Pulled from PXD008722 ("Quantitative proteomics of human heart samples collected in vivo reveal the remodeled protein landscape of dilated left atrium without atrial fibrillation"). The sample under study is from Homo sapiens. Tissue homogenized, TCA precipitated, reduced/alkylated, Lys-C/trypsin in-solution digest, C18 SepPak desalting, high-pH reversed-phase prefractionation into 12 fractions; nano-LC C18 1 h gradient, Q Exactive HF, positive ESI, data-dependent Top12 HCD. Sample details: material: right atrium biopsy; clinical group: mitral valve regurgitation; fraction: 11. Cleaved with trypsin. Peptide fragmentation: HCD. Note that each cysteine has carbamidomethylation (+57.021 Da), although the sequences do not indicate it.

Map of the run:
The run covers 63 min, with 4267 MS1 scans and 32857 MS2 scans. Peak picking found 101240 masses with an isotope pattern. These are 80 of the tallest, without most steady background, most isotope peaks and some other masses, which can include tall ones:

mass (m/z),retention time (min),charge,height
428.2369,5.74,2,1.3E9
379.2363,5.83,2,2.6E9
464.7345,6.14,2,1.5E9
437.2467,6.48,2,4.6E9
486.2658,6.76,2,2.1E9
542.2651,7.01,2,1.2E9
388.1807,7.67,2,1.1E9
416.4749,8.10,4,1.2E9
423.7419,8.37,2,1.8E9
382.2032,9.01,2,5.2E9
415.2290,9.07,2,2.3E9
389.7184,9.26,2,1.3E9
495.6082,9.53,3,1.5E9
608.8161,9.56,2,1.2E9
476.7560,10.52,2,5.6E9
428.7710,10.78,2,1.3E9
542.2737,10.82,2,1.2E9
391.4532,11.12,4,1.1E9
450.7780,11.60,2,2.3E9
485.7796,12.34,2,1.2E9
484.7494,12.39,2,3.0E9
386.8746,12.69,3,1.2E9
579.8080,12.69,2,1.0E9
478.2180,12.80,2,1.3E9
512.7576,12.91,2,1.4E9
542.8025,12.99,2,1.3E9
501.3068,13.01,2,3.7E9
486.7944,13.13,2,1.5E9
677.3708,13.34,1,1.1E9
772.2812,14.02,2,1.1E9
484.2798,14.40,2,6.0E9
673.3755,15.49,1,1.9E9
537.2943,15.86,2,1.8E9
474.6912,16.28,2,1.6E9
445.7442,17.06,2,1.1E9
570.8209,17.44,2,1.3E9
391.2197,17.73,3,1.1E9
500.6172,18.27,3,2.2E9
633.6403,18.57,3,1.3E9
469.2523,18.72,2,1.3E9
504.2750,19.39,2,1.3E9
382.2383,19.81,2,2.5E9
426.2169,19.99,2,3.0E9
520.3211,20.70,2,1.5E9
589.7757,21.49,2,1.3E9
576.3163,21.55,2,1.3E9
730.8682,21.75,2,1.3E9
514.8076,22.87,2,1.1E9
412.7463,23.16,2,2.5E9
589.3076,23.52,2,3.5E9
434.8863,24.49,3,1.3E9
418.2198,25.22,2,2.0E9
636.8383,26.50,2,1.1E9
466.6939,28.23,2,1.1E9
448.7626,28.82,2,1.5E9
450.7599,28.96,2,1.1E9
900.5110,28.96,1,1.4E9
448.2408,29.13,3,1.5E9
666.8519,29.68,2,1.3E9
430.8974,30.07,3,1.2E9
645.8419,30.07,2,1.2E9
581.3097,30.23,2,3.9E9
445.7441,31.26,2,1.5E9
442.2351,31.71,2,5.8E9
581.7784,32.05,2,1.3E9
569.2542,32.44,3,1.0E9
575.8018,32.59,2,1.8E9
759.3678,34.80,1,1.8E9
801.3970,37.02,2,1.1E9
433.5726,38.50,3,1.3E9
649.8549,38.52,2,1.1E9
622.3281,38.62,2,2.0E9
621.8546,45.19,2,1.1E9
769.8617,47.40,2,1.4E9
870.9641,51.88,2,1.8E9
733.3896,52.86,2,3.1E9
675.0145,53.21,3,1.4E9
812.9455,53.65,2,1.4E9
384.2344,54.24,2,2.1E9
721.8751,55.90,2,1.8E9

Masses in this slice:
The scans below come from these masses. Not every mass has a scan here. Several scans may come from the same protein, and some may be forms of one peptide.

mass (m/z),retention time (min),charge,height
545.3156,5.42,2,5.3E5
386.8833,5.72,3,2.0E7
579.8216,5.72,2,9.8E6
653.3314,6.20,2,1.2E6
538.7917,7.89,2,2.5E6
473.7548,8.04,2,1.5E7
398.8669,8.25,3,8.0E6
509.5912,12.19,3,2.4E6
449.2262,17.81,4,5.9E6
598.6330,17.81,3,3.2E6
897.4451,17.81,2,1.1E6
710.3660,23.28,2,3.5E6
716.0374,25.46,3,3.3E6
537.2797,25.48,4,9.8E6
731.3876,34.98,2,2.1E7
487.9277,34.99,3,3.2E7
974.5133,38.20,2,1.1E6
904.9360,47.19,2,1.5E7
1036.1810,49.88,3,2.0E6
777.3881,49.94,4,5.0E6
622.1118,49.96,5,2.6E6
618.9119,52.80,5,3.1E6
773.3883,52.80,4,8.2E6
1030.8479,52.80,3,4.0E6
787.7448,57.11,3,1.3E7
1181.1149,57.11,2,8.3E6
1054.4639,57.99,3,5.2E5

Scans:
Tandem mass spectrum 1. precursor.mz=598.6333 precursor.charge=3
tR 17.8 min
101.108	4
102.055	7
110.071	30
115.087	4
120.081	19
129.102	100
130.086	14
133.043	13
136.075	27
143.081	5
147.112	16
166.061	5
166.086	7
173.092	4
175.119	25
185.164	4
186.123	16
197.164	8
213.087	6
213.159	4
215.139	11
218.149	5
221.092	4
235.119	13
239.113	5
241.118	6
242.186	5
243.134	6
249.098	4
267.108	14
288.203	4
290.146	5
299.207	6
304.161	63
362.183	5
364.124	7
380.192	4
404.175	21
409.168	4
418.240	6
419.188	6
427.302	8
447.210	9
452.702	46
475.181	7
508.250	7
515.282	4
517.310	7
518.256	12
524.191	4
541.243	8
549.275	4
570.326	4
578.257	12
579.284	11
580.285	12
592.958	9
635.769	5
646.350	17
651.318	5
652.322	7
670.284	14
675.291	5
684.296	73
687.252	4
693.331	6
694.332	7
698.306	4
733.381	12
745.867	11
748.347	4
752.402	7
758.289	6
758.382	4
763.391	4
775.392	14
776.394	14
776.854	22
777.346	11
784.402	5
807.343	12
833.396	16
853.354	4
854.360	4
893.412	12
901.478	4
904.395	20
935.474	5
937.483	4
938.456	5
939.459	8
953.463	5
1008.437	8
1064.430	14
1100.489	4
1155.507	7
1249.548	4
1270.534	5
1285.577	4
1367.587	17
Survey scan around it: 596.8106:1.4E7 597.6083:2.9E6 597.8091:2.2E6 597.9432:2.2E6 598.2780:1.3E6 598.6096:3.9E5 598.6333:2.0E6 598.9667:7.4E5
Call: KLGKPDFDCSKVDER - secure
Protein: FAD-linked sulfhydryl oxidase ALR (GFER, P55789)
Ion assignments: [(684.30, "y11++"), (304.16, "y2"), (175.12, "y1"), (776.85, "y13++"), (120.08, "Imm-F"), (1367.59, "y11"), (646.35, "y5"), (833.40, "y14++"), (133.04, "Imm-C(cam)"), (518.26, "y4"), (733.38, "y6"), (578.26, "y9++"), (893.41, "y7"), (745.87, "b13++"), (447.21, "y7++"), (592.96, "prec-NH3+++"), (427.30, "b4"), (1008.44, "y8"), (1155.51, "y9"), (102.06, "Imm-E"), (475.18, "internal PDFD"), (419.19, "y3"), (299.21, "b3"), (242.19, "b2"), (1270.53, "y10"), (675.29, "y11-H2O++"), (635.77, "y10++"), (901.48, "b8"), (748.35, "y12++"), (101.11, "a1")]
Further peaks fit a co-eluting peptide: HELQANCYEEVKDR/3 at m/z 597.61, with b2 267.11, y2 290.15, b3 380.19, y3 418.24, b4 508.25, y4 517.31, b5 579.28, b6 693.33, y6 775.39, b7 853.35, y7 938.46

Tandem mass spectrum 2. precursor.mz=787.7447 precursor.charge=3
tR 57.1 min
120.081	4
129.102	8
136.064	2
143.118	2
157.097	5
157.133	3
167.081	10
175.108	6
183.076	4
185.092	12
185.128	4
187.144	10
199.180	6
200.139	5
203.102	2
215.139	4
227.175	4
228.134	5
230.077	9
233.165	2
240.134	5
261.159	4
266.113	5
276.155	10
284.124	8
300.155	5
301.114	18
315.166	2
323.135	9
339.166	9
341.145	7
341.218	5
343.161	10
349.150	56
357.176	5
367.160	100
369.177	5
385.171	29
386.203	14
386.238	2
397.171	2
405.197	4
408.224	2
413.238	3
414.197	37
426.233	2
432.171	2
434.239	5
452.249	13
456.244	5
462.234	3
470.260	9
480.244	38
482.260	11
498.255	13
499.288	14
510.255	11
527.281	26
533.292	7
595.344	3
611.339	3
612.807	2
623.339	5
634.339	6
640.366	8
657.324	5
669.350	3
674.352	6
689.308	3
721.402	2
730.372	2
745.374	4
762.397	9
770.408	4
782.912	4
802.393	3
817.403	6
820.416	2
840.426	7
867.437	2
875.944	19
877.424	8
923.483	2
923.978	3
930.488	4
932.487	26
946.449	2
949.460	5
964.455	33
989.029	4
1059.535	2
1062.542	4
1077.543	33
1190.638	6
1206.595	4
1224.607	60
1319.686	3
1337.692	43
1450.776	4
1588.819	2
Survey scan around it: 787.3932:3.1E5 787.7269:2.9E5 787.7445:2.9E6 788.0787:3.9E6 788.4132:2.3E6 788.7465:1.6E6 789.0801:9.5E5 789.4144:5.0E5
Call: [Gln->pyro-Glu]-QATTIIADNIIFLSDQTKEKE - secure
Protein: Single-stranded DNA-binding protein, mitochondrial (SSBP1, Q04837)
Ion assignments: [(367.16, "b4-H2O"), (1224.61, "y10"), (1337.69, "y11"), (480.24, "b5-H2O"), (414.20, "internal IADN"), (964.46, "y8"), (1077.54, "y9"), (385.17, "b4"), (932.49, "y16++"), (875.94, "y15++"), (301.11, "internal ADN"), (498.26, "b5"), (187.14, "internal TI-CO"), (343.16, "internal DNI"), (276.16, "y2"), (470.26, "a5"), (762.40, "y6"), (230.08, "internal DN"), (877.42, "y7"), (284.12, "b3"), (840.43, "y14++"), (533.29, "y4"), (199.18, "internal II-CO"), (634.34, "y5"), (266.11, "b3-H2O"), (341.22, "internal NII"), (357.18, "a4"), (228.13, "internal NI"), (200.14, "internal NI-CO"), (300.16, "internal IAD"), (456.24, "internal DNII"), (989.03, "y17++"), (227.18, "internal II"), (405.20, "y3"), (185.13, "internal IA"), (782.91, "y13++"), (1450.78, "y12"), (745.37, "y6-NH3"), (215.14, "internal TI"), (183.08, "b2"), (1206.60, "y10-H2O"), (261.16, "internal IF"), (120.08, "Imm-F"), (669.35, "y11++"), (923.98, "y16-NH3++"), (611.34, "b6"), (413.24, "internal IIAD"), (1319.69, "y11-H2O"), (157.13, "internal IA-CO"), (923.48, "y16-H2O++"), (203.10, "y3++"), (233.17, "internal IF-CO"), (867.44, "y15-NH3++"), (386.24, "internal KEK"), (946.45, "y8-H2O"), (1059.54, "y9-H2O"), (612.81, "y10++"), (432.17, "internal SDQT")]

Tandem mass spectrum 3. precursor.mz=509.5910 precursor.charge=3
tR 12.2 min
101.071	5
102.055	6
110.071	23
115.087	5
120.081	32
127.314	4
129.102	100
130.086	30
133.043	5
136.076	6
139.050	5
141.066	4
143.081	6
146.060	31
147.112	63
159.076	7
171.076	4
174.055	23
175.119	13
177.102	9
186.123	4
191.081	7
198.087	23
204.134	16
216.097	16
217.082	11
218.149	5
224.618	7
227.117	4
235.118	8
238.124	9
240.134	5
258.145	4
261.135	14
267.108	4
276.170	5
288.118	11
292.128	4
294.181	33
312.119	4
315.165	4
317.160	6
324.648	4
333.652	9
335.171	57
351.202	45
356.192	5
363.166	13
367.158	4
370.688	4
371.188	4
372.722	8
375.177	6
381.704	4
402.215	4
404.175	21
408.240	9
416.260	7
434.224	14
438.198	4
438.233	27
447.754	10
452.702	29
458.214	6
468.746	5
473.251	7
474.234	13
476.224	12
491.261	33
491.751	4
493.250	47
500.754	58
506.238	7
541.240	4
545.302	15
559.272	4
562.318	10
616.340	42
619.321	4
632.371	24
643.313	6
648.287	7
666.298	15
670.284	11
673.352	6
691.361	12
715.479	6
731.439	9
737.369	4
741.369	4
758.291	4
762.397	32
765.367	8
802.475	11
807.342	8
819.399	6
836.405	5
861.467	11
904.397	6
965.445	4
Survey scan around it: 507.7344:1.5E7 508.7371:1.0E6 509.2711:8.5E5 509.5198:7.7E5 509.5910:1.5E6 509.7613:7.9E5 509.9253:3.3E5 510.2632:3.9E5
Call: HINDWVAEKTEGK - secure
Protein: Serpin B8 (SERPINB8, P50452)
Ion assignments: [(129.10, "y1-H2O"), (147.11, "y1"), (762.40, "y7"), (130.09, "y1-NH3"), (110.07, "Imm-H"), (204.13, "y2"), (666.30, "b5"), (434.22, "y4"), (691.36, "y6"), (288.12, "internal TEG"), (861.47, "y8"), (562.32, "y5"), (333.65, "b5++"), (765.37, "b6"), (648.29, "b5-H2O"), (102.06, "Imm-E"), (673.35, "y6-H2O"), (836.41, "b7"), (965.45, "b8"), (381.70, "y7++"), (186.12, "y2-H2O"), (737.37, "a6"), (315.17, "y3-H2O"), (324.65, "b5-H2O++")]

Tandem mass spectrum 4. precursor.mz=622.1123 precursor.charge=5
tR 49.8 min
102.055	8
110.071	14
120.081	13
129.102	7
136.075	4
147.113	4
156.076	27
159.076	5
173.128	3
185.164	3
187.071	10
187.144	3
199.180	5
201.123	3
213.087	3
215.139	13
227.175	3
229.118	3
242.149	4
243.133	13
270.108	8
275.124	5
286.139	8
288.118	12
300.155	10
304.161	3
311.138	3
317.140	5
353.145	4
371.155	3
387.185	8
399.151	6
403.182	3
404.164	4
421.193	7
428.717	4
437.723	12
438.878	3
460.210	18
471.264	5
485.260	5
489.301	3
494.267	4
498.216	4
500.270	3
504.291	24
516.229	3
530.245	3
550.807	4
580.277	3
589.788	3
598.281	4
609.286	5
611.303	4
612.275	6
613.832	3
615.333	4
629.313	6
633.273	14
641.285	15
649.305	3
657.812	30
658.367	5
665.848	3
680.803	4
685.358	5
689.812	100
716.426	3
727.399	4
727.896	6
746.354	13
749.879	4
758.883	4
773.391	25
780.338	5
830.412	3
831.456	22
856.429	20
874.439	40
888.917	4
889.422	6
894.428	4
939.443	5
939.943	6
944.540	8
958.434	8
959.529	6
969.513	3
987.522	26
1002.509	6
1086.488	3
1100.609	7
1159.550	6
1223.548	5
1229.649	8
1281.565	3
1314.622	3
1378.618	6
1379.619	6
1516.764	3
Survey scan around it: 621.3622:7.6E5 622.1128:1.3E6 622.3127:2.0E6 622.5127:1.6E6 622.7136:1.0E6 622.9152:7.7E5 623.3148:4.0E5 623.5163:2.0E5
Call: SRIFPGDTILETGEVIPPM[Oxidation]KEFPDQHH - secure
Protein: NADH dehydrogenase [ubiquinone] 1 beta subcomplex subunit 6 (NDUFB6, O95139)
Ion assignments: [(689.81, "y11++"), (874.44, "b8"), (657.81, "y11-CH4SO++"), (156.08, "y1"), (987.52, "b9"), (773.39, "b7"), (504.29, "b4"), (856.43, "b8-H2O"), (460.21, "y11+++"), (641.29, "y10++"), (633.27, "y5"), (110.07, "Imm-H"), (243.13, "internal LE"), (120.08, "Imm-F"), (746.35, "y12++"), (215.14, "internal TI"), (288.12, "internal ETG"), (437.72, "b8++"), (187.07, "internal GE"), (286.14, "internal GEV"), (102.06, "Imm-E"), (270.11, "internal PGD"), (1229.65, "b11"), (387.19, "internal GDTI"), (421.19, "y3"), (1100.61, "b10"), (889.42, "y15++ 13C"), (939.94, "y16++ 13C"), (959.53, "a9"), (1379.62, "y11 13C"), (1378.62, "y11"), (199.18, "internal IL-CO"), (485.26, "b9-H2O++"), (159.08, "internal TG"), (658.37, "b6"), (275.12, "y2-H2O"), (609.29, "y10-CH4SO++"), (685.36, "b13-H2O++"), (780.34, "y6"), (317.14, "y5++"), (939.44, "y16++"), (428.72, "b8-H2O++"), (749.88, "b14-H2O++"), (680.80, "y11-H2O++"), (494.27, "b9++"), (888.92, "y15++"), (615.33, "b11++"), (404.16, "y3-NH3"), (758.88, "b14++"), (550.81, "b10++"), (213.09, "internal PD"), (1516.76, "b14"), (1314.62, "y11-CH4SO"), (229.12, "internal EV"), (1281.57, "y10"), (201.12, "internal EV-CO"), (371.16, "internal PGDT"), (227.18, "internal IL"), (665.85, "b12++"), (403.18, "y3-H2O"), (187.14, "internal TI-CO"), (969.51, "b9-H2O")]

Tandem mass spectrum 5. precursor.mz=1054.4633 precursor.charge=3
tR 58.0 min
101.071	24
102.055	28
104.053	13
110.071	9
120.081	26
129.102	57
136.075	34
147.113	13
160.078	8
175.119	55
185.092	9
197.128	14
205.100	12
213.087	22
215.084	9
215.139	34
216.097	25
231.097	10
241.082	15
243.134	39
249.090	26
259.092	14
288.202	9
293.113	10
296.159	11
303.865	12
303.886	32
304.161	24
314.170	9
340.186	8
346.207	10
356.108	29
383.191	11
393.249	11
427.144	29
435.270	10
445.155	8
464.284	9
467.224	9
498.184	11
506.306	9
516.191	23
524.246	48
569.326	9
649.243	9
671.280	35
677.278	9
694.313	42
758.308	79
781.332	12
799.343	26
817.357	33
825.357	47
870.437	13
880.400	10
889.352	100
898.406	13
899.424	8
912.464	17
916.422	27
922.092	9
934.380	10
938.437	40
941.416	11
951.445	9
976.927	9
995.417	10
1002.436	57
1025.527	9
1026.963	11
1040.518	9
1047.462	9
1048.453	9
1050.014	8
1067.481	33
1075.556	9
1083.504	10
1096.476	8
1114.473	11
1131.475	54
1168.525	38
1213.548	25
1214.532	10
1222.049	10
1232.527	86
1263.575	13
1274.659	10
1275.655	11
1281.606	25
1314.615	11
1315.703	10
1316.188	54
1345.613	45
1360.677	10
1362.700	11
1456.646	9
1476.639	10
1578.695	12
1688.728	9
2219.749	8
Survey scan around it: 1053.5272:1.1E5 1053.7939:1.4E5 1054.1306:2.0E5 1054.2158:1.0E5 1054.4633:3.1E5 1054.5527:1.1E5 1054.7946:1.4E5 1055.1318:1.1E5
Call: EEDAASTLVTGSEYETMLTEIMSM[Oxidation]GYER with an M+2 precursor - secure
Protein: UV excision repair protein RAD23 homolog A (RAD23A, P54725)
Ion assignments: [(889.35, "y7"), (1232.53, "y10"), (758.31, "y6"), (1002.44, "y8"), (175.12, "y1"), (1131.48, "y9"), (524.25, "y4"), (825.36, "y7-CH4SO"), (1345.61, "y11"), (694.31, "y6-CH4SO"), (938.44, "y8-CH4SO"), (243.13, "internal EI"), (1168.53, "y10-CH4SO"), (671.28, "y5"), (215.14, "internal TL"), (136.08, "Imm-Y"), (1067.48, "y9-CH4SO"), (817.36, "b8"), (356.11, "b3-H2O"), (427.14, "b4-H2O"), (102.06, "a1"), (916.42, "b9"), (799.34, "b8-H2O"), (1281.61, "y11-CH4SO"), (304.16, "y2"), (516.19, "b5"), (241.08, "b2-H2O"), (197.13, "internal TL-H2O"), (259.09, "b2"), (104.05, "Imm-M"), (898.41, "b9-H2O"), (498.18, "b5-H2O"), (231.10, "a2"), (1476.64, "y12"), (293.11, "internal EY"), (1688.73, "y14-H2O"), (467.22, "y3"), (445.16, "b4")]

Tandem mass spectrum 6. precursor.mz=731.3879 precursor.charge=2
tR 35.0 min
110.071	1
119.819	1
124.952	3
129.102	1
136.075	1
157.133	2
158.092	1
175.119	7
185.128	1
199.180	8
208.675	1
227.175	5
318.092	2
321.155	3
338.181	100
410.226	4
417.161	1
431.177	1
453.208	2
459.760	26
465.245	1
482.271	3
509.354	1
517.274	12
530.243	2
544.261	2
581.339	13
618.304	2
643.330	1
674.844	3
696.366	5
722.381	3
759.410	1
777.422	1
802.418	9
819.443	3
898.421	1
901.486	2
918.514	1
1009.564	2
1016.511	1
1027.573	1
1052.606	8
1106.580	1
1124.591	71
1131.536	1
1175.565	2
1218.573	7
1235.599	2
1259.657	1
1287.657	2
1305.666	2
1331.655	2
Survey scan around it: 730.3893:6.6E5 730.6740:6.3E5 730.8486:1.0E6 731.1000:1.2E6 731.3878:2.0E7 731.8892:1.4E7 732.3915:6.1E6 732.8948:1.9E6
Call: ILSDDVPIRDYR - secure
Protein: UV excision repair protein RAD23 homolog A (RAD23A, P54725)
Ion assignments: [(338.18, "y2"), (1124.59, "b10"), (459.76, "y7++"), (517.27, "y8++"), (802.42, "y6-NH3"), (199.18, "a2"), (1218.57, "y10-NH3"), (175.12, "y1"), (227.18, "b2"), (410.23, "y6++"), (819.44, "y6"), (674.84, "y11++"), (482.27, "internal PIRD"), (321.16, "y2-NH3"), (1235.60, "y10"), (453.21, "y3"), (618.30, "y10++"), (901.49, "y7-NH3"), (318.09, "internal SDD"), (544.26, "b5"), (1331.66, "y11-NH3"), (1287.66, "b11"), (1009.56, "b9"), (417.16, "internal SDDV"), (1131.54, "y9-NH3"), (136.08, "Imm-Y"), (1016.51, "y8-NH3"), (158.09, "y1-NH3"), (1259.66, "a11"), (918.51, "y7"), (431.18, "internal LSDD"), (1106.58, "b10-H2O"), (643.33, "b6")]

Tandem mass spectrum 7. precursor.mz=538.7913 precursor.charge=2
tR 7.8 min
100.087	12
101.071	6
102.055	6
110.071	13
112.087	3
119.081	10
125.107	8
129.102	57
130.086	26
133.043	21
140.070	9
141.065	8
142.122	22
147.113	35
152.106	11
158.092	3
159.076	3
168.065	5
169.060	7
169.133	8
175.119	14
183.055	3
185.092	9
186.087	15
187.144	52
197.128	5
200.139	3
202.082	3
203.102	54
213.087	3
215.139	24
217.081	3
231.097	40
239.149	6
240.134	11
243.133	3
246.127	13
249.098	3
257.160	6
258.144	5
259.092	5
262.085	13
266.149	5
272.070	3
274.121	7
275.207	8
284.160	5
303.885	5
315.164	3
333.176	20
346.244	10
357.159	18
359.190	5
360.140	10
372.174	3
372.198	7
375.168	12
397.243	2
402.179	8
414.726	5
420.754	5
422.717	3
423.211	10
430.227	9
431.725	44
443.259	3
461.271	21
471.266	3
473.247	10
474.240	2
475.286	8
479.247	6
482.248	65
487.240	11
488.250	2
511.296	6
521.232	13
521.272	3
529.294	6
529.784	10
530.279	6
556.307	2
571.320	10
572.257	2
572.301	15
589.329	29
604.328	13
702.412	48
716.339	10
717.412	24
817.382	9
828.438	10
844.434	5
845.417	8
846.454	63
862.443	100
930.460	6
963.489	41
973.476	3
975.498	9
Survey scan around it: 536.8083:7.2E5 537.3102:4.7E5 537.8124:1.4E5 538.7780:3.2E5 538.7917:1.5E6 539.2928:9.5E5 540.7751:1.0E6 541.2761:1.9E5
Call: LTCIQKGEK - secure
Protein: Retinoid-binding protein 7 (RBP7, Q96R05)
Ion assignments: [(862.44, "y7"), (482.25, "y8++"), (129.10, "y1-H2O"), (187.14, "a2"), (702.41, "y6"), (431.73, "y7++"), (963.49, "y8"), (147.11, "y1"), (589.33, "y5"), (130.09, "y1-NH3"), (215.14, "b2"), (461.27, "y4"), (133.04, "Imm-C(cam)"), (333.18, "y3"), (357.16, "b3-H2O"), (572.30, "y5-NH3"), (246.13, "internal CI-CO"), (262.09, "internal TC"), (375.17, "b3"), (571.32, "y5-H2O"), (529.78, "prec-H2O++"), (423.21, "y7-NH3++"), (473.25, "y8-H2O++"), (845.42, "y7-NH3"), (402.18, "internal CIQ"), (274.12, "internal CI"), (102.06, "Imm-E"), (930.46, "b8"), (257.16, "internal QK"), (530.28, "prec-NH3++"), (101.07, "Imm-Q"), (197.13, "b2-H2O"), (258.14, "y2-H2O"), (844.43, "y7-H2O"), (443.26, "y4-H2O"), (422.72, "y7-H2O++"), (315.16, "y3-H2O"), (488.25, "b4")]

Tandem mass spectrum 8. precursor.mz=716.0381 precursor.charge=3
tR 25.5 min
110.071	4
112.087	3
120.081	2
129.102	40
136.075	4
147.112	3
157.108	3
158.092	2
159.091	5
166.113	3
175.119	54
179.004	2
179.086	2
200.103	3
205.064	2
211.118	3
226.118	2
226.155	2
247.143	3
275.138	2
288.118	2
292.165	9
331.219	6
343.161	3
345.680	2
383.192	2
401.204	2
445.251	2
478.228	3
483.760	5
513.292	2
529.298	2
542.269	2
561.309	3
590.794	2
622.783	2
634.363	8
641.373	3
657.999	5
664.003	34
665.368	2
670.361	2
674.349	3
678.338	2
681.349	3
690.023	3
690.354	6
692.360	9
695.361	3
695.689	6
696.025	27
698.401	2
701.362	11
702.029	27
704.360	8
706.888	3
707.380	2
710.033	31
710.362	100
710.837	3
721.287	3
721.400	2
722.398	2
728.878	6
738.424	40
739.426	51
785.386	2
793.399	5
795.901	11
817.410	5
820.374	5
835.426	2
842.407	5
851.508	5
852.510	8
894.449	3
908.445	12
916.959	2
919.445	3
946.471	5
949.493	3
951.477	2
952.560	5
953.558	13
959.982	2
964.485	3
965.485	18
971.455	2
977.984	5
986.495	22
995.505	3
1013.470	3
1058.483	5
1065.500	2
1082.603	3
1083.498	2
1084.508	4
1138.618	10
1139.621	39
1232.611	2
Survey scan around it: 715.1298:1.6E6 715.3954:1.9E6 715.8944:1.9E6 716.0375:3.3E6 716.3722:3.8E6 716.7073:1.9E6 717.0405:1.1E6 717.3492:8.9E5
Call: ARERPQVELTFEETERR - probable
Protein: Large ribosomal subunit protein mL40 (MRPL40, Q9NQ50)
Ion assignments: [(710.36, "prec-NH3+++"), (175.12, "y1"), (710.03, "prec-H2O+++"), (986.50, "b16++"), (908.45, "b15++"), (331.22, "y2"), (728.88, "b12++"), (690.35, "y5"), (977.98, "b16-NH3++"), (483.76, "b8++"), (793.40, "b13++"), (817.41, "y13++"), (112.09, "Imm-R-NH3"), (211.12, "b2-NH3"), (166.11, "y2++"), (157.11, "y1-H2O"), (561.31, "y4"), (345.68, "y5++"), (959.98, "y15++"), (513.29, "b4"), (951.48, "y15-NH3++"), (120.08, "Imm-F"), (158.09, "y1-NH3")]
Further peaks fit a co-eluting peptide: YKGETLPPVGVNR/2 at m/z 715.39, with b2 292.17, y4 445.25, b4 478.23, y6 641.37, b6 692.36, y7 738.42, y8 851.51, y9 952.56, y11 1138.62

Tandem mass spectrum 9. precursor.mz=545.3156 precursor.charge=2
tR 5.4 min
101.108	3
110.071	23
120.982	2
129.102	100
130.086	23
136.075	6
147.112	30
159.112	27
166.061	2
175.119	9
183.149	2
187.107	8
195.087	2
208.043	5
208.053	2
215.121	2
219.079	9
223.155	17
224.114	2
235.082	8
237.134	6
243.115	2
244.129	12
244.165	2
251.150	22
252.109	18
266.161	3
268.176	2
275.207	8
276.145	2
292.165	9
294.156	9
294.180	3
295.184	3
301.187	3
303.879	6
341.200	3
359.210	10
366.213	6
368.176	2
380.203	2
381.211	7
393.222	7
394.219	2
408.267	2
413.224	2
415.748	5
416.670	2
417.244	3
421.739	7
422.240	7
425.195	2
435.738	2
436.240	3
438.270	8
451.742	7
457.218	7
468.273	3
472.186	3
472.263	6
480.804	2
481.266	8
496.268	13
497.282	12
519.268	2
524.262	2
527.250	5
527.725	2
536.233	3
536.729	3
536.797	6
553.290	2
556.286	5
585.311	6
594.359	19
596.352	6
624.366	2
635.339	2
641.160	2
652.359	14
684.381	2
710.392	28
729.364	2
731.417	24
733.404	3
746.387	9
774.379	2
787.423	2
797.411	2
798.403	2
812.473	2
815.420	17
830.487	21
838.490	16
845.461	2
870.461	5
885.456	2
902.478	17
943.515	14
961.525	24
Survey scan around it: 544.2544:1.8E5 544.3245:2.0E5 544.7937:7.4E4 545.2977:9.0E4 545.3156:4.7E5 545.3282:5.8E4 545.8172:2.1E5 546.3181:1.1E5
Call: KMVHGVYKK - secure
Protein: NADH dehydrogenase [ubiquinone] 1 beta subcomplex subunit 6 (NDUFB6, O95139)
Ion assignments: [(129.10, "y1-H2O"), (147.11, "y1"), (961.53, "y8"), (731.42, "y6"), (110.07, "Imm-H"), (130.09, "y1-NH3"), (830.49, "y7"), (594.36, "y5"), (815.42, "b7"), (943.52, "b8"), (652.36, "b6"), (496.27, "b4"), (359.21, "b3"), (294.16, "internal VHG"), (481.27, "y8++"), (275.21, "y2"), (438.27, "y3"), (457.22, "internal HGVY"), (393.22, "internal VHGV"), (366.21, "y6++"), (536.80, "prec-NH3++"), (472.26, "b8++"), (136.08, "Imm-Y"), (415.75, "y7++"), (341.20, "b3-H2O"), (101.11, "a1"), (468.27, "a4"), (624.37, "a6"), (368.18, "internal MVH"), (553.29, "b5"), (797.41, "b7-H2O"), (425.20, "internal MVHG"), (243.12, "b2-NH3"), (787.42, "a7")]

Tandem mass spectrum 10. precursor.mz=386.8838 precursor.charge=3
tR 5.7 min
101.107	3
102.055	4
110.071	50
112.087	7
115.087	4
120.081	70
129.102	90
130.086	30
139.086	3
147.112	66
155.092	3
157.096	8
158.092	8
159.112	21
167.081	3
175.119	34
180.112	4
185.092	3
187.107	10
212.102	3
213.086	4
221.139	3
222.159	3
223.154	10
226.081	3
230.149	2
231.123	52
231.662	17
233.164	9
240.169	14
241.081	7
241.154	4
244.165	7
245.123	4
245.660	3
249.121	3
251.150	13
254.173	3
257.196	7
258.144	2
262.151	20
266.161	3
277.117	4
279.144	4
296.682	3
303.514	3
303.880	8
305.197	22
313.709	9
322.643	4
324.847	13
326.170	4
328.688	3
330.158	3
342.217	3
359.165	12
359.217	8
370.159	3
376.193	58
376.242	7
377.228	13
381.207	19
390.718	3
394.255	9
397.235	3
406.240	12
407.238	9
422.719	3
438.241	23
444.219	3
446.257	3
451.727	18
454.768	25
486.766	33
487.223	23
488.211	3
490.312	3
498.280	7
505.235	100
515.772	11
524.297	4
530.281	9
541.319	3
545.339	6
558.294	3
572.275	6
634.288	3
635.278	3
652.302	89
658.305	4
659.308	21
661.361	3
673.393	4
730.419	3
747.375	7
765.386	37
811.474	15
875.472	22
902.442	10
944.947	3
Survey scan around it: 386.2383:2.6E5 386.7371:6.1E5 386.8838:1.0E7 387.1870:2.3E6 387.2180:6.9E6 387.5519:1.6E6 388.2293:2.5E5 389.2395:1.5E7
Call: KKHLFENSR - secure
Protein: Outer mitochondrial transmembrane helix translocase (ATAD1, Q8NBU5)
Ion assignments: [(505.24, "y4"), (129.10, "b2++"), (652.30, "y5"), (120.08, "Imm-F"), (376.19, "y3"), (110.07, "Imm-H"), (765.39, "y6"), (175.12, "y1"), (487.22, "y4-H2O"), (262.15, "y2"), (381.21, "prec-NH3+++"), (451.73, "y7++"), (240.17, "b2-NH3"), (251.15, "internal HL"), (377.23, "b3-NH3"), (359.17, "y3-NH3"), (515.77, "y8++"), (902.44, "y7"), (223.15, "internal HL-CO"), (394.26, "b3"), (158.09, "y1-NH3"), (747.38, "y6-H2O"), (376.24, "b3-H2O"), (112.09, "Imm-R-NH3"), (257.20, "b2"), (277.12, "internal FE"), (102.06, "Imm-E"), (245.12, "y2-NH3"), (490.31, "b4-NH3"), (266.16, "internal KH"), (101.11, "a1"), (249.12, "internal FE-CO"), (634.29, "y5-H2O"), (635.28, "y5-NH3"), (254.17, "b4++"), (488.21, "y4-NH3"), (245.66, "b4-NH3++")]

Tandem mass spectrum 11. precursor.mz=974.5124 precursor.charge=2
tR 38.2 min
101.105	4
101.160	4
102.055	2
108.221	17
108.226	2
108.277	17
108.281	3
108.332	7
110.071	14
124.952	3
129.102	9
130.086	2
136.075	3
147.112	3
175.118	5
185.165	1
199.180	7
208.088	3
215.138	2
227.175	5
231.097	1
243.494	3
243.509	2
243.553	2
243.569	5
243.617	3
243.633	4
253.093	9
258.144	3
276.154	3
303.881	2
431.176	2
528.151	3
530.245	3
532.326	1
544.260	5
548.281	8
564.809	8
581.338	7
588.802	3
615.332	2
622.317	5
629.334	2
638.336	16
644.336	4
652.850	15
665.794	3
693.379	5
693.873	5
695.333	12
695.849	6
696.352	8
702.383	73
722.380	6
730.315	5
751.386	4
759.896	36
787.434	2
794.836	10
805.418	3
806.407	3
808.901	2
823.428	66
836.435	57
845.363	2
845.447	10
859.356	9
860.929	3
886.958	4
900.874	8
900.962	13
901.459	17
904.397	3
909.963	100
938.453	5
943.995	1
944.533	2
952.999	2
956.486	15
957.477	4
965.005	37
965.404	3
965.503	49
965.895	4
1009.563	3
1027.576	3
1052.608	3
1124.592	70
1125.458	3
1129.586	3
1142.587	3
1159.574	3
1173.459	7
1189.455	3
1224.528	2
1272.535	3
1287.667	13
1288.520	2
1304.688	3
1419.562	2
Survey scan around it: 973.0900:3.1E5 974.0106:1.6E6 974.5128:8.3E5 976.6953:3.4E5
Call: ILSDDVPIRDYRIDEK with an M+1 precursor - secure
Protein: UV excision repair protein RAD23 homolog A (RAD23A, P54725)
Ion assignments: [(702.38, "y11++"), (1124.59, "b10"), (823.43, "y6"), (836.44, "b14++"), (965.50, "prec-NH3++"), (965.01, "prec-H2O++"), (759.90, "y12++"), (901.46, "b15++ 13C"), (652.85, "y10++"), (900.96, "b15++"), (129.10, "y1-H2O"), (548.28, "internal IRDY"), (199.18, "a2"), (722.38, "b12++"), (544.26, "b5"), (693.87, "y11-NH3++"), (227.18, "b2"), (693.38, "y11-H2O++"), (938.45, "y7"), (751.39, "y12-NH3++"), (644.34, "b11++"), (1304.69, "y10"), (258.14, "y2-H2O"), (147.11, "y1"), (136.08, "Imm-Y"), (276.15, "y2"), (805.42, "y6-H2O"), (860.93, "y14++"), (1009.56, "b9"), (806.41, "y6-NH3"), (130.09, "y1-NH3"), (431.18, "internal LSDD"), (808.90, "y13-NH3++"), (102.06, "Imm-E")]

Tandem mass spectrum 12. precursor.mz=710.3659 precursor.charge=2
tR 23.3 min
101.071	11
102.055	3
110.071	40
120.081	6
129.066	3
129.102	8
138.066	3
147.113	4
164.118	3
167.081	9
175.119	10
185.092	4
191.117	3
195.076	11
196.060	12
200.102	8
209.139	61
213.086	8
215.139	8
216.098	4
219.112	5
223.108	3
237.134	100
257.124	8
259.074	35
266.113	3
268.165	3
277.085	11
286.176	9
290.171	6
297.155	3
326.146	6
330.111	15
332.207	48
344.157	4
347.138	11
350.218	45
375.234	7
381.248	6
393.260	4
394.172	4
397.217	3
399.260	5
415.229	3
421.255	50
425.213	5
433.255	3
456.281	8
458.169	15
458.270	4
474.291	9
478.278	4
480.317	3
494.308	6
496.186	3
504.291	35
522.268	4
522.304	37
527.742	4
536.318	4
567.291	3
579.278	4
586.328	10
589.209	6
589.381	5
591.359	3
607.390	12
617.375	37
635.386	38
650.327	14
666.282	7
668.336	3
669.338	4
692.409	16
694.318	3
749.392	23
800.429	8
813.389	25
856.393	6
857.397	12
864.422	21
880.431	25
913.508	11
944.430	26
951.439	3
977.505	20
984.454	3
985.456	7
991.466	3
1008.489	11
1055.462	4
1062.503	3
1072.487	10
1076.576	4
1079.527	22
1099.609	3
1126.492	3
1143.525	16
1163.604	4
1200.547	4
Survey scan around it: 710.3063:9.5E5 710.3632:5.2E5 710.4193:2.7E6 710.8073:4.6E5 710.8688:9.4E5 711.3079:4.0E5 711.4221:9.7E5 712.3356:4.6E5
Call: AGQSVIGLQM[Oxidation]GTNK - probable
Protein: Calponin-3 (CNN3, Q15417)
Ion assignments: [(864.42, "y8"), (977.51, "y9"), (913.51, "y9-CH4SO"), (101.07, "a2"), (800.43, "y8-CH4SO"), (129.10, "y1-H2O"), (257.12, "b3"), (326.15, "b4-H2O"), (425.21, "b5-H2O"), (1163.60, "y11"), (1076.58, "y10"), (147.11, "y1"), (344.16, "b4"), (1099.61, "y11-CH4SO"), (694.32, "y6"), (129.07, "b2")]

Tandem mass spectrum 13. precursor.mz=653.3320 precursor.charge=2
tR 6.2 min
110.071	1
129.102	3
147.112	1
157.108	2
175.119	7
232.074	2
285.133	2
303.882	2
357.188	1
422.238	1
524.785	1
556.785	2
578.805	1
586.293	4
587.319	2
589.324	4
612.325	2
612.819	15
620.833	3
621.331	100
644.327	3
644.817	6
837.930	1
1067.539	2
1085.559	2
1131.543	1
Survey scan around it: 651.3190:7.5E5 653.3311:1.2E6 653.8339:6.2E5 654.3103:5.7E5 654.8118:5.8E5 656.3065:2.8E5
Call: RAEEQM[Oxidation]LKER - uncertain
Protein: Eukaryotic translation initiation factor 3 subunit A (EIF3A, Q14152), if the peptide is right
Ion assignments: [(621.33, "prec-CH4SO++"), (175.12, "y1"), (644.82, "prec-NH3++"), (644.33, "prec-H2O++"), (1085.56, "y9-CH4SO"), (157.11, "y1-H2O"), (1131.54, "b9"), (357.19, "b3")]

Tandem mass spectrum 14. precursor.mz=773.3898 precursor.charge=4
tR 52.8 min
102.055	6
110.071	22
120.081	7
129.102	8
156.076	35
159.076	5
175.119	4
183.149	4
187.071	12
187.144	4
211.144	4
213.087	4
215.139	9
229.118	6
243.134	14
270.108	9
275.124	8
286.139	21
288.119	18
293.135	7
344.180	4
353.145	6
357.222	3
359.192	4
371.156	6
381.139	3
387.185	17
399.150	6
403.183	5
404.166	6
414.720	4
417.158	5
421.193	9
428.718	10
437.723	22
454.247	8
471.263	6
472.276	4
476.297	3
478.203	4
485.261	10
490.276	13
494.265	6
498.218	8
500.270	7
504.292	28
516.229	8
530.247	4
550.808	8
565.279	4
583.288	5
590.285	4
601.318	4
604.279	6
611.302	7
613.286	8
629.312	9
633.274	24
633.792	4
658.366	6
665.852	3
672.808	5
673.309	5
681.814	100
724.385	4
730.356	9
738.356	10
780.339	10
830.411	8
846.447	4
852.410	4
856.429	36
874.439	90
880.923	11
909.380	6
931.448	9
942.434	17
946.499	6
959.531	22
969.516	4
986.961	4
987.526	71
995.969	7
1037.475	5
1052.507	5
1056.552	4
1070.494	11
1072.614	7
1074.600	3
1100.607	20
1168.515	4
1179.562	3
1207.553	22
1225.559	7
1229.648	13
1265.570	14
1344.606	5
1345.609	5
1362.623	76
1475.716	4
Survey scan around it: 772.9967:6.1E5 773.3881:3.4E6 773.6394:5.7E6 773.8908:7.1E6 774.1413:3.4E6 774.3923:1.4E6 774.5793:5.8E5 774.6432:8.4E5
Compared with scan 4, this peptide measures about 16.00 Da lighter. Recurring here: scan 4's b10, b10++, b11, b12++, y1, y3, y5 and y6. Shifted by that mass, divided by the ion's charge: scan 4's y10 to 1265.57, y11 to 1362.62, y11++ to 681.81, y12++ to 738.36, y15++ to 880.92.
Call: SRIFPGDTILETGEVIPPMKEFPDQHH - secure
Protein: NADH dehydrogenase [ubiquinone] 1 beta subcomplex subunit 6 (NDUFB6, O95139)
Ion assignments: [(681.81, "y11++"), (874.44, "b8"), (1362.62, "y11"), (987.53, "b9"), (856.43, "b8-H2O"), (156.08, "y1"), (504.29, "b4"), (633.27, "y5"), (959.53, "a9"), (110.07, "Imm-H"), (437.72, "b8++"), (286.14, "internal GEV"), (1100.61, "b10"), (288.12, "internal ETG"), (387.19, "internal GDTI"), (243.13, "internal LE"), (1265.57, "y10"), (1229.65, "b11"), (187.07, "internal GE"), (880.92, "y15++"), (485.26, "b9-H2O++"), (428.72, "b8-H2O++"), (780.34, "y6"), (738.36, "y12++"), (931.45, "y16++"), (730.36, "internal PPMKEF"), (215.14, "internal TI"), (270.11, "internal PGD"), (421.19, "y3"), (275.12, "y2-H2O"), (454.25, "internal PPMK"), (550.81, "b10++"), (293.14, "y2"), (995.97, "y17++"), (120.08, "Imm-F"), (1072.61, "a10"), (658.37, "b6"), (404.17, "y3-NH3"), (229.12, "internal EV"), (494.27, "b9++"), (909.38, "y7"), (102.06, "Imm-E"), (371.16, "internal PGDT"), (673.31, "y11-H2O++ 13C"), (159.08, "internal TG"), (672.81, "y11-H2O++"), (403.18, "y3-H2O"), (1037.48, "y8"), (1052.51, "y18++"), (1345.61, "y11-H2O 13C"), (1344.61, "y11-H2O"), (583.29, "internal PPMKE"), (417.16, "internal ETGE"), (213.09, "internal PD"), (969.52, "b9-H2O"), (183.15, "internal IP-CO"), (211.14, "internal IP"), (1168.52, "y9"), (846.45, "a8"), (478.20, "internal PDQH"), (852.41, "y14++"), (1475.72, "y12"), (986.96, "y17-H2O++"), (187.14, "internal TI-CO"), (344.18, "internal LET"), (665.85, "b12++"), (476.30, "a4"), (357.22, "b3")]

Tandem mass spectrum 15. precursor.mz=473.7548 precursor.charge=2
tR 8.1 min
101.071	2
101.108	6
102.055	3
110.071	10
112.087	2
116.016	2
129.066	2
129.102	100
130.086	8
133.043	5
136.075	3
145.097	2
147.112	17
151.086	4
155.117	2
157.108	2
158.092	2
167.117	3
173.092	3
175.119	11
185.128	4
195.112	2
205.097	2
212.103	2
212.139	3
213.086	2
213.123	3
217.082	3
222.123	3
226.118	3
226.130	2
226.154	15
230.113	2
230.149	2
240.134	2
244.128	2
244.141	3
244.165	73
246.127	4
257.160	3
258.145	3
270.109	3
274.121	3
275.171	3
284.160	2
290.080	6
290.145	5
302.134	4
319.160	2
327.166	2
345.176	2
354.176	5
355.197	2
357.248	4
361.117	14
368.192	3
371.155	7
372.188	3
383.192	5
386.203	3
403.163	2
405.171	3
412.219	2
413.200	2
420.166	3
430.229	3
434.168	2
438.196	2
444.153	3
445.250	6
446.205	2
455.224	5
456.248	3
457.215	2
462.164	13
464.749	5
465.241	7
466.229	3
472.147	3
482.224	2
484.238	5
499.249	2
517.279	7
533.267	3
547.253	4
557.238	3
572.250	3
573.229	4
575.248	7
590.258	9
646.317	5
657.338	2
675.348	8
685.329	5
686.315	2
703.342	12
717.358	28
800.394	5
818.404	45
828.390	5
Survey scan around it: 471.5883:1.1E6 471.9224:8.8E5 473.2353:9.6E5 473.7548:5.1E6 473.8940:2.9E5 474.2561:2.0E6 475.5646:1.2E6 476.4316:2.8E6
Call: KTAECIPK - secure
Protein: Protein phosphatase 1 regulatory subunit 1A (PPP1R1A, Q13522)
Ion assignments: [(129.10, "y1-H2O"), (244.17, "y2"), (818.40, "y7"), (717.36, "y6"), (147.11, "y1"), (226.15, "y2-H2O"), (361.12, "internal AEC"), (462.16, "internal TAEC"), (703.34, "b6"), (590.26, "b5"), (675.35, "a6"), (130.09, "y1-NH3"), (517.28, "y4"), (465.24, "prec-NH3++"), (101.11, "a1"), (290.08, "internal EC"), (800.39, "b7"), (133.04, "Imm-C(cam)"), (646.32, "y5"), (685.33, "b6-H2O"), (464.75, "prec-H2O++"), (357.25, "y3"), (302.13, "internal TAE"), (573.23, "b5-NH3"), (246.13, "internal CI-CO"), (102.06, "Imm-E"), (430.23, "b4"), (173.09, "internal TA"), (213.12, "b2-NH3"), (274.12, "internal CI"), (212.14, "b2-H2O"), (572.25, "b5-H2O"), (413.20, "b4-NH3"), (230.15, "b2"), (403.16, "internal ECI"), (686.32, "b6-NH3"), (412.22, "b4-H2O"), (145.10, "internal TA-CO"), (284.16, "b3-NH3")]

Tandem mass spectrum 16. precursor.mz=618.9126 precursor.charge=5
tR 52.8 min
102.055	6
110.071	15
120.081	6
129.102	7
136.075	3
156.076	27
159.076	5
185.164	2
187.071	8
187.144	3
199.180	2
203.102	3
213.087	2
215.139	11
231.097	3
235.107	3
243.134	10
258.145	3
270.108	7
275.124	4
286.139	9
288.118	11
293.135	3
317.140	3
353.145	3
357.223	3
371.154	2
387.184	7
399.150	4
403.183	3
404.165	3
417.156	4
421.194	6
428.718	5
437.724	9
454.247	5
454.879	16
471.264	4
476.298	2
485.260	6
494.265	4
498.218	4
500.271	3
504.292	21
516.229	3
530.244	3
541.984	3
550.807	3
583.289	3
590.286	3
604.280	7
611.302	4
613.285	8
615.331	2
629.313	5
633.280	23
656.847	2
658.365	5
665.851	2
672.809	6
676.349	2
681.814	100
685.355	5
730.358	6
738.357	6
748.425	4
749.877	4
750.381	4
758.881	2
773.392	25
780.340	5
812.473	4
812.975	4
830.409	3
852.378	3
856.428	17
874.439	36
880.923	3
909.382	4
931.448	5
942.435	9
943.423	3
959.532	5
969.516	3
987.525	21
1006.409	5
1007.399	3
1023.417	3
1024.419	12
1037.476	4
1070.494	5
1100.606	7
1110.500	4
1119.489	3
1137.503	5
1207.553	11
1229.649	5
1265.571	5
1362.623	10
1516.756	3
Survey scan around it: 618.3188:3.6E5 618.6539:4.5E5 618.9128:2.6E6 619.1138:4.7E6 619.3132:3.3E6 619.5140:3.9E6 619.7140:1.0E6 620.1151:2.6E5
Same neutral mass as scan 14, at another charge and at about the same time. Recurring here: scan 14's y7, y8, y10, y11, y11++, y12++, y15++ and y16++.
Call: SRIFPGDTILETGEVIPPMKEFPDQHH - secure
Protein: NADH dehydrogenase [ubiquinone] 1 beta subcomplex subunit 6 (NDUFB6, O95139)
Ion assignments: [(681.81, "y11++"), (874.44, "b8"), (156.08, "y1"), (773.39, "b7"), (504.29, "b4"), (987.53, "b9"), (856.43, "b8-H2O"), (454.88, "y11+++"), (110.07, "Imm-H"), (215.14, "internal TI"), (288.12, "internal ETG"), (243.13, "internal LE"), (1362.62, "y11"), (437.72, "b8++"), (286.14, "internal GEV"), (187.07, "internal GE"), (270.11, "internal PGD"), (387.18, "internal GDTI"), (1100.61, "b10"), (102.06, "Imm-E"), (738.36, "y12++"), (421.19, "y3"), (120.08, "Imm-F"), (730.36, "internal PPMKEF"), (485.26, "b9-H2O++"), (672.81, "y11-H2O++"), (454.25, "internal PPMK"), (658.37, "b6"), (959.53, "a9"), (780.34, "y6"), (1265.57, "y10"), (428.72, "b8-H2O++"), (159.08, "internal TG"), (931.45, "y16++"), (685.36, "b13-H2O++"), (1229.65, "b11"), (275.12, "y2-H2O"), (494.27, "b9++"), (909.38, "y7"), (750.38, "b14-H2O++ 13C"), (1037.48, "y8"), (749.88, "b14-H2O++"), (550.81, "b10++"), (404.17, "y3-NH3"), (880.92, "y15++"), (293.14, "y2"), (203.10, "internal ET-CO"), (317.14, "y5++"), (403.18, "y3-H2O"), (1516.76, "b14"), (583.29, "internal PPMKE"), (258.15, "internal KE"), (969.52, "b9-H2O"), (231.10, "internal ET"), (187.14, "internal TI-CO"), (357.22, "b3"), (758.88, "b14++"), (656.85, "b12-H2O++"), (615.33, "b11++"), (213.09, "internal PD"), (371.15, "internal PGDT"), (476.30, "a4"), (665.85, "b12++")]

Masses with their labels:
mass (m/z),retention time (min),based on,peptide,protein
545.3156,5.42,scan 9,KMVHGVYKK,NDUFB6
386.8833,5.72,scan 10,KKHLFENSR,ATAD1
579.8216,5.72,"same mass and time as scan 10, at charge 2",KKHLFENSR,ATAD1
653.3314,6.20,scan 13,RAEEQM[Oxidation]LKER (uncertain),"EIF3A, if the peptide is right"
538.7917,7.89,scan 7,LTCIQKGEK,RBP7
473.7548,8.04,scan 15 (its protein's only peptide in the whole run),KTAECIPK,PPP1R1A (rests on one peptide)
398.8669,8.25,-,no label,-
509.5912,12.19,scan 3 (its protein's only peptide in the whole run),HINDWVAEKTEGK,SERPINB8 (rests on one peptide)
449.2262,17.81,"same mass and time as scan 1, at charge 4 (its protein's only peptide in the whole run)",KLGKPDFDCSKVDER,GFER (rests on one peptide)
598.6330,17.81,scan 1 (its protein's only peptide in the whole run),KLGKPDFDCSKVDER,GFER (rests on one peptide)
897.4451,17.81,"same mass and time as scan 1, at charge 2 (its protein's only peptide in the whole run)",KLGKPDFDCSKVDER,GFER (rests on one peptide)
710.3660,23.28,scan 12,AGQSVIGLQM[Oxidation]GTNK,CNN3
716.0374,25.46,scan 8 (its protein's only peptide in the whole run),ARERPQVELTFEETERR,MRPL40 (rests on one peptide)
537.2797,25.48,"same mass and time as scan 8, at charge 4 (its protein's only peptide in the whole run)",ARERPQVELTFEETERR,MRPL40 (rests on one peptide)
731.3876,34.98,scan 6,ILSDDVPIRDYR,RAD23A
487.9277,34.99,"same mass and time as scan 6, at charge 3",ILSDDVPIRDYR,RAD23A
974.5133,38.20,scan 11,ILSDDVPIRDYRIDEK with an M+1 precursor,RAD23A
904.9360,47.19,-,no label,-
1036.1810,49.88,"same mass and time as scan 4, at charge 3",SRIFPGDTILETGEVIPPM[Oxidation]KEFPDQHH,NDUFB6
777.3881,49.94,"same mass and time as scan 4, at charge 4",SRIFPGDTILETGEVIPPM[Oxidation]KEFPDQHH,NDUFB6
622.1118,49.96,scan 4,SRIFPGDTILETGEVIPPM[Oxidation]KEFPDQHH,NDUFB6
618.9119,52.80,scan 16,SRIFPGDTILETGEVIPPMKEFPDQHH,NDUFB6
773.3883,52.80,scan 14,SRIFPGDTILETGEVIPPMKEFPDQHH,NDUFB6
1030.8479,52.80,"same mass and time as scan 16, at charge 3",SRIFPGDTILETGEVIPPMKEFPDQHH,NDUFB6
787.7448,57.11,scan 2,[Gln->pyro-Glu]-QATTIIADNIIFLSDQTKEKE,SSBP1
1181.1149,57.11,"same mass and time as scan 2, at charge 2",[Gln->pyro-Glu]-QATTIIADNIIFLSDQTKEKE,SSBP1
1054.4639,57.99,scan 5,EEDAASTLVTGSEYETMLTEIMSM[Oxidation]GYER with an M+2 precursor,RAD23A

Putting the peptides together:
- Scans 4, 9, 14 and 16: 2 peptides of NADH dehydrogenase [ubiquinone] 1 beta subcomplex subunit 6 (NDUFB6, O95139). These scans cover residues 59-67 and 102-128 of its 128 residues.
- Scans 5, 6 and 11: 3 peptides of UV excision repair protein RAD23 homolog A (RAD23A, P54725). These scans cover residues 54-69 and 150-177 of its 363 residues.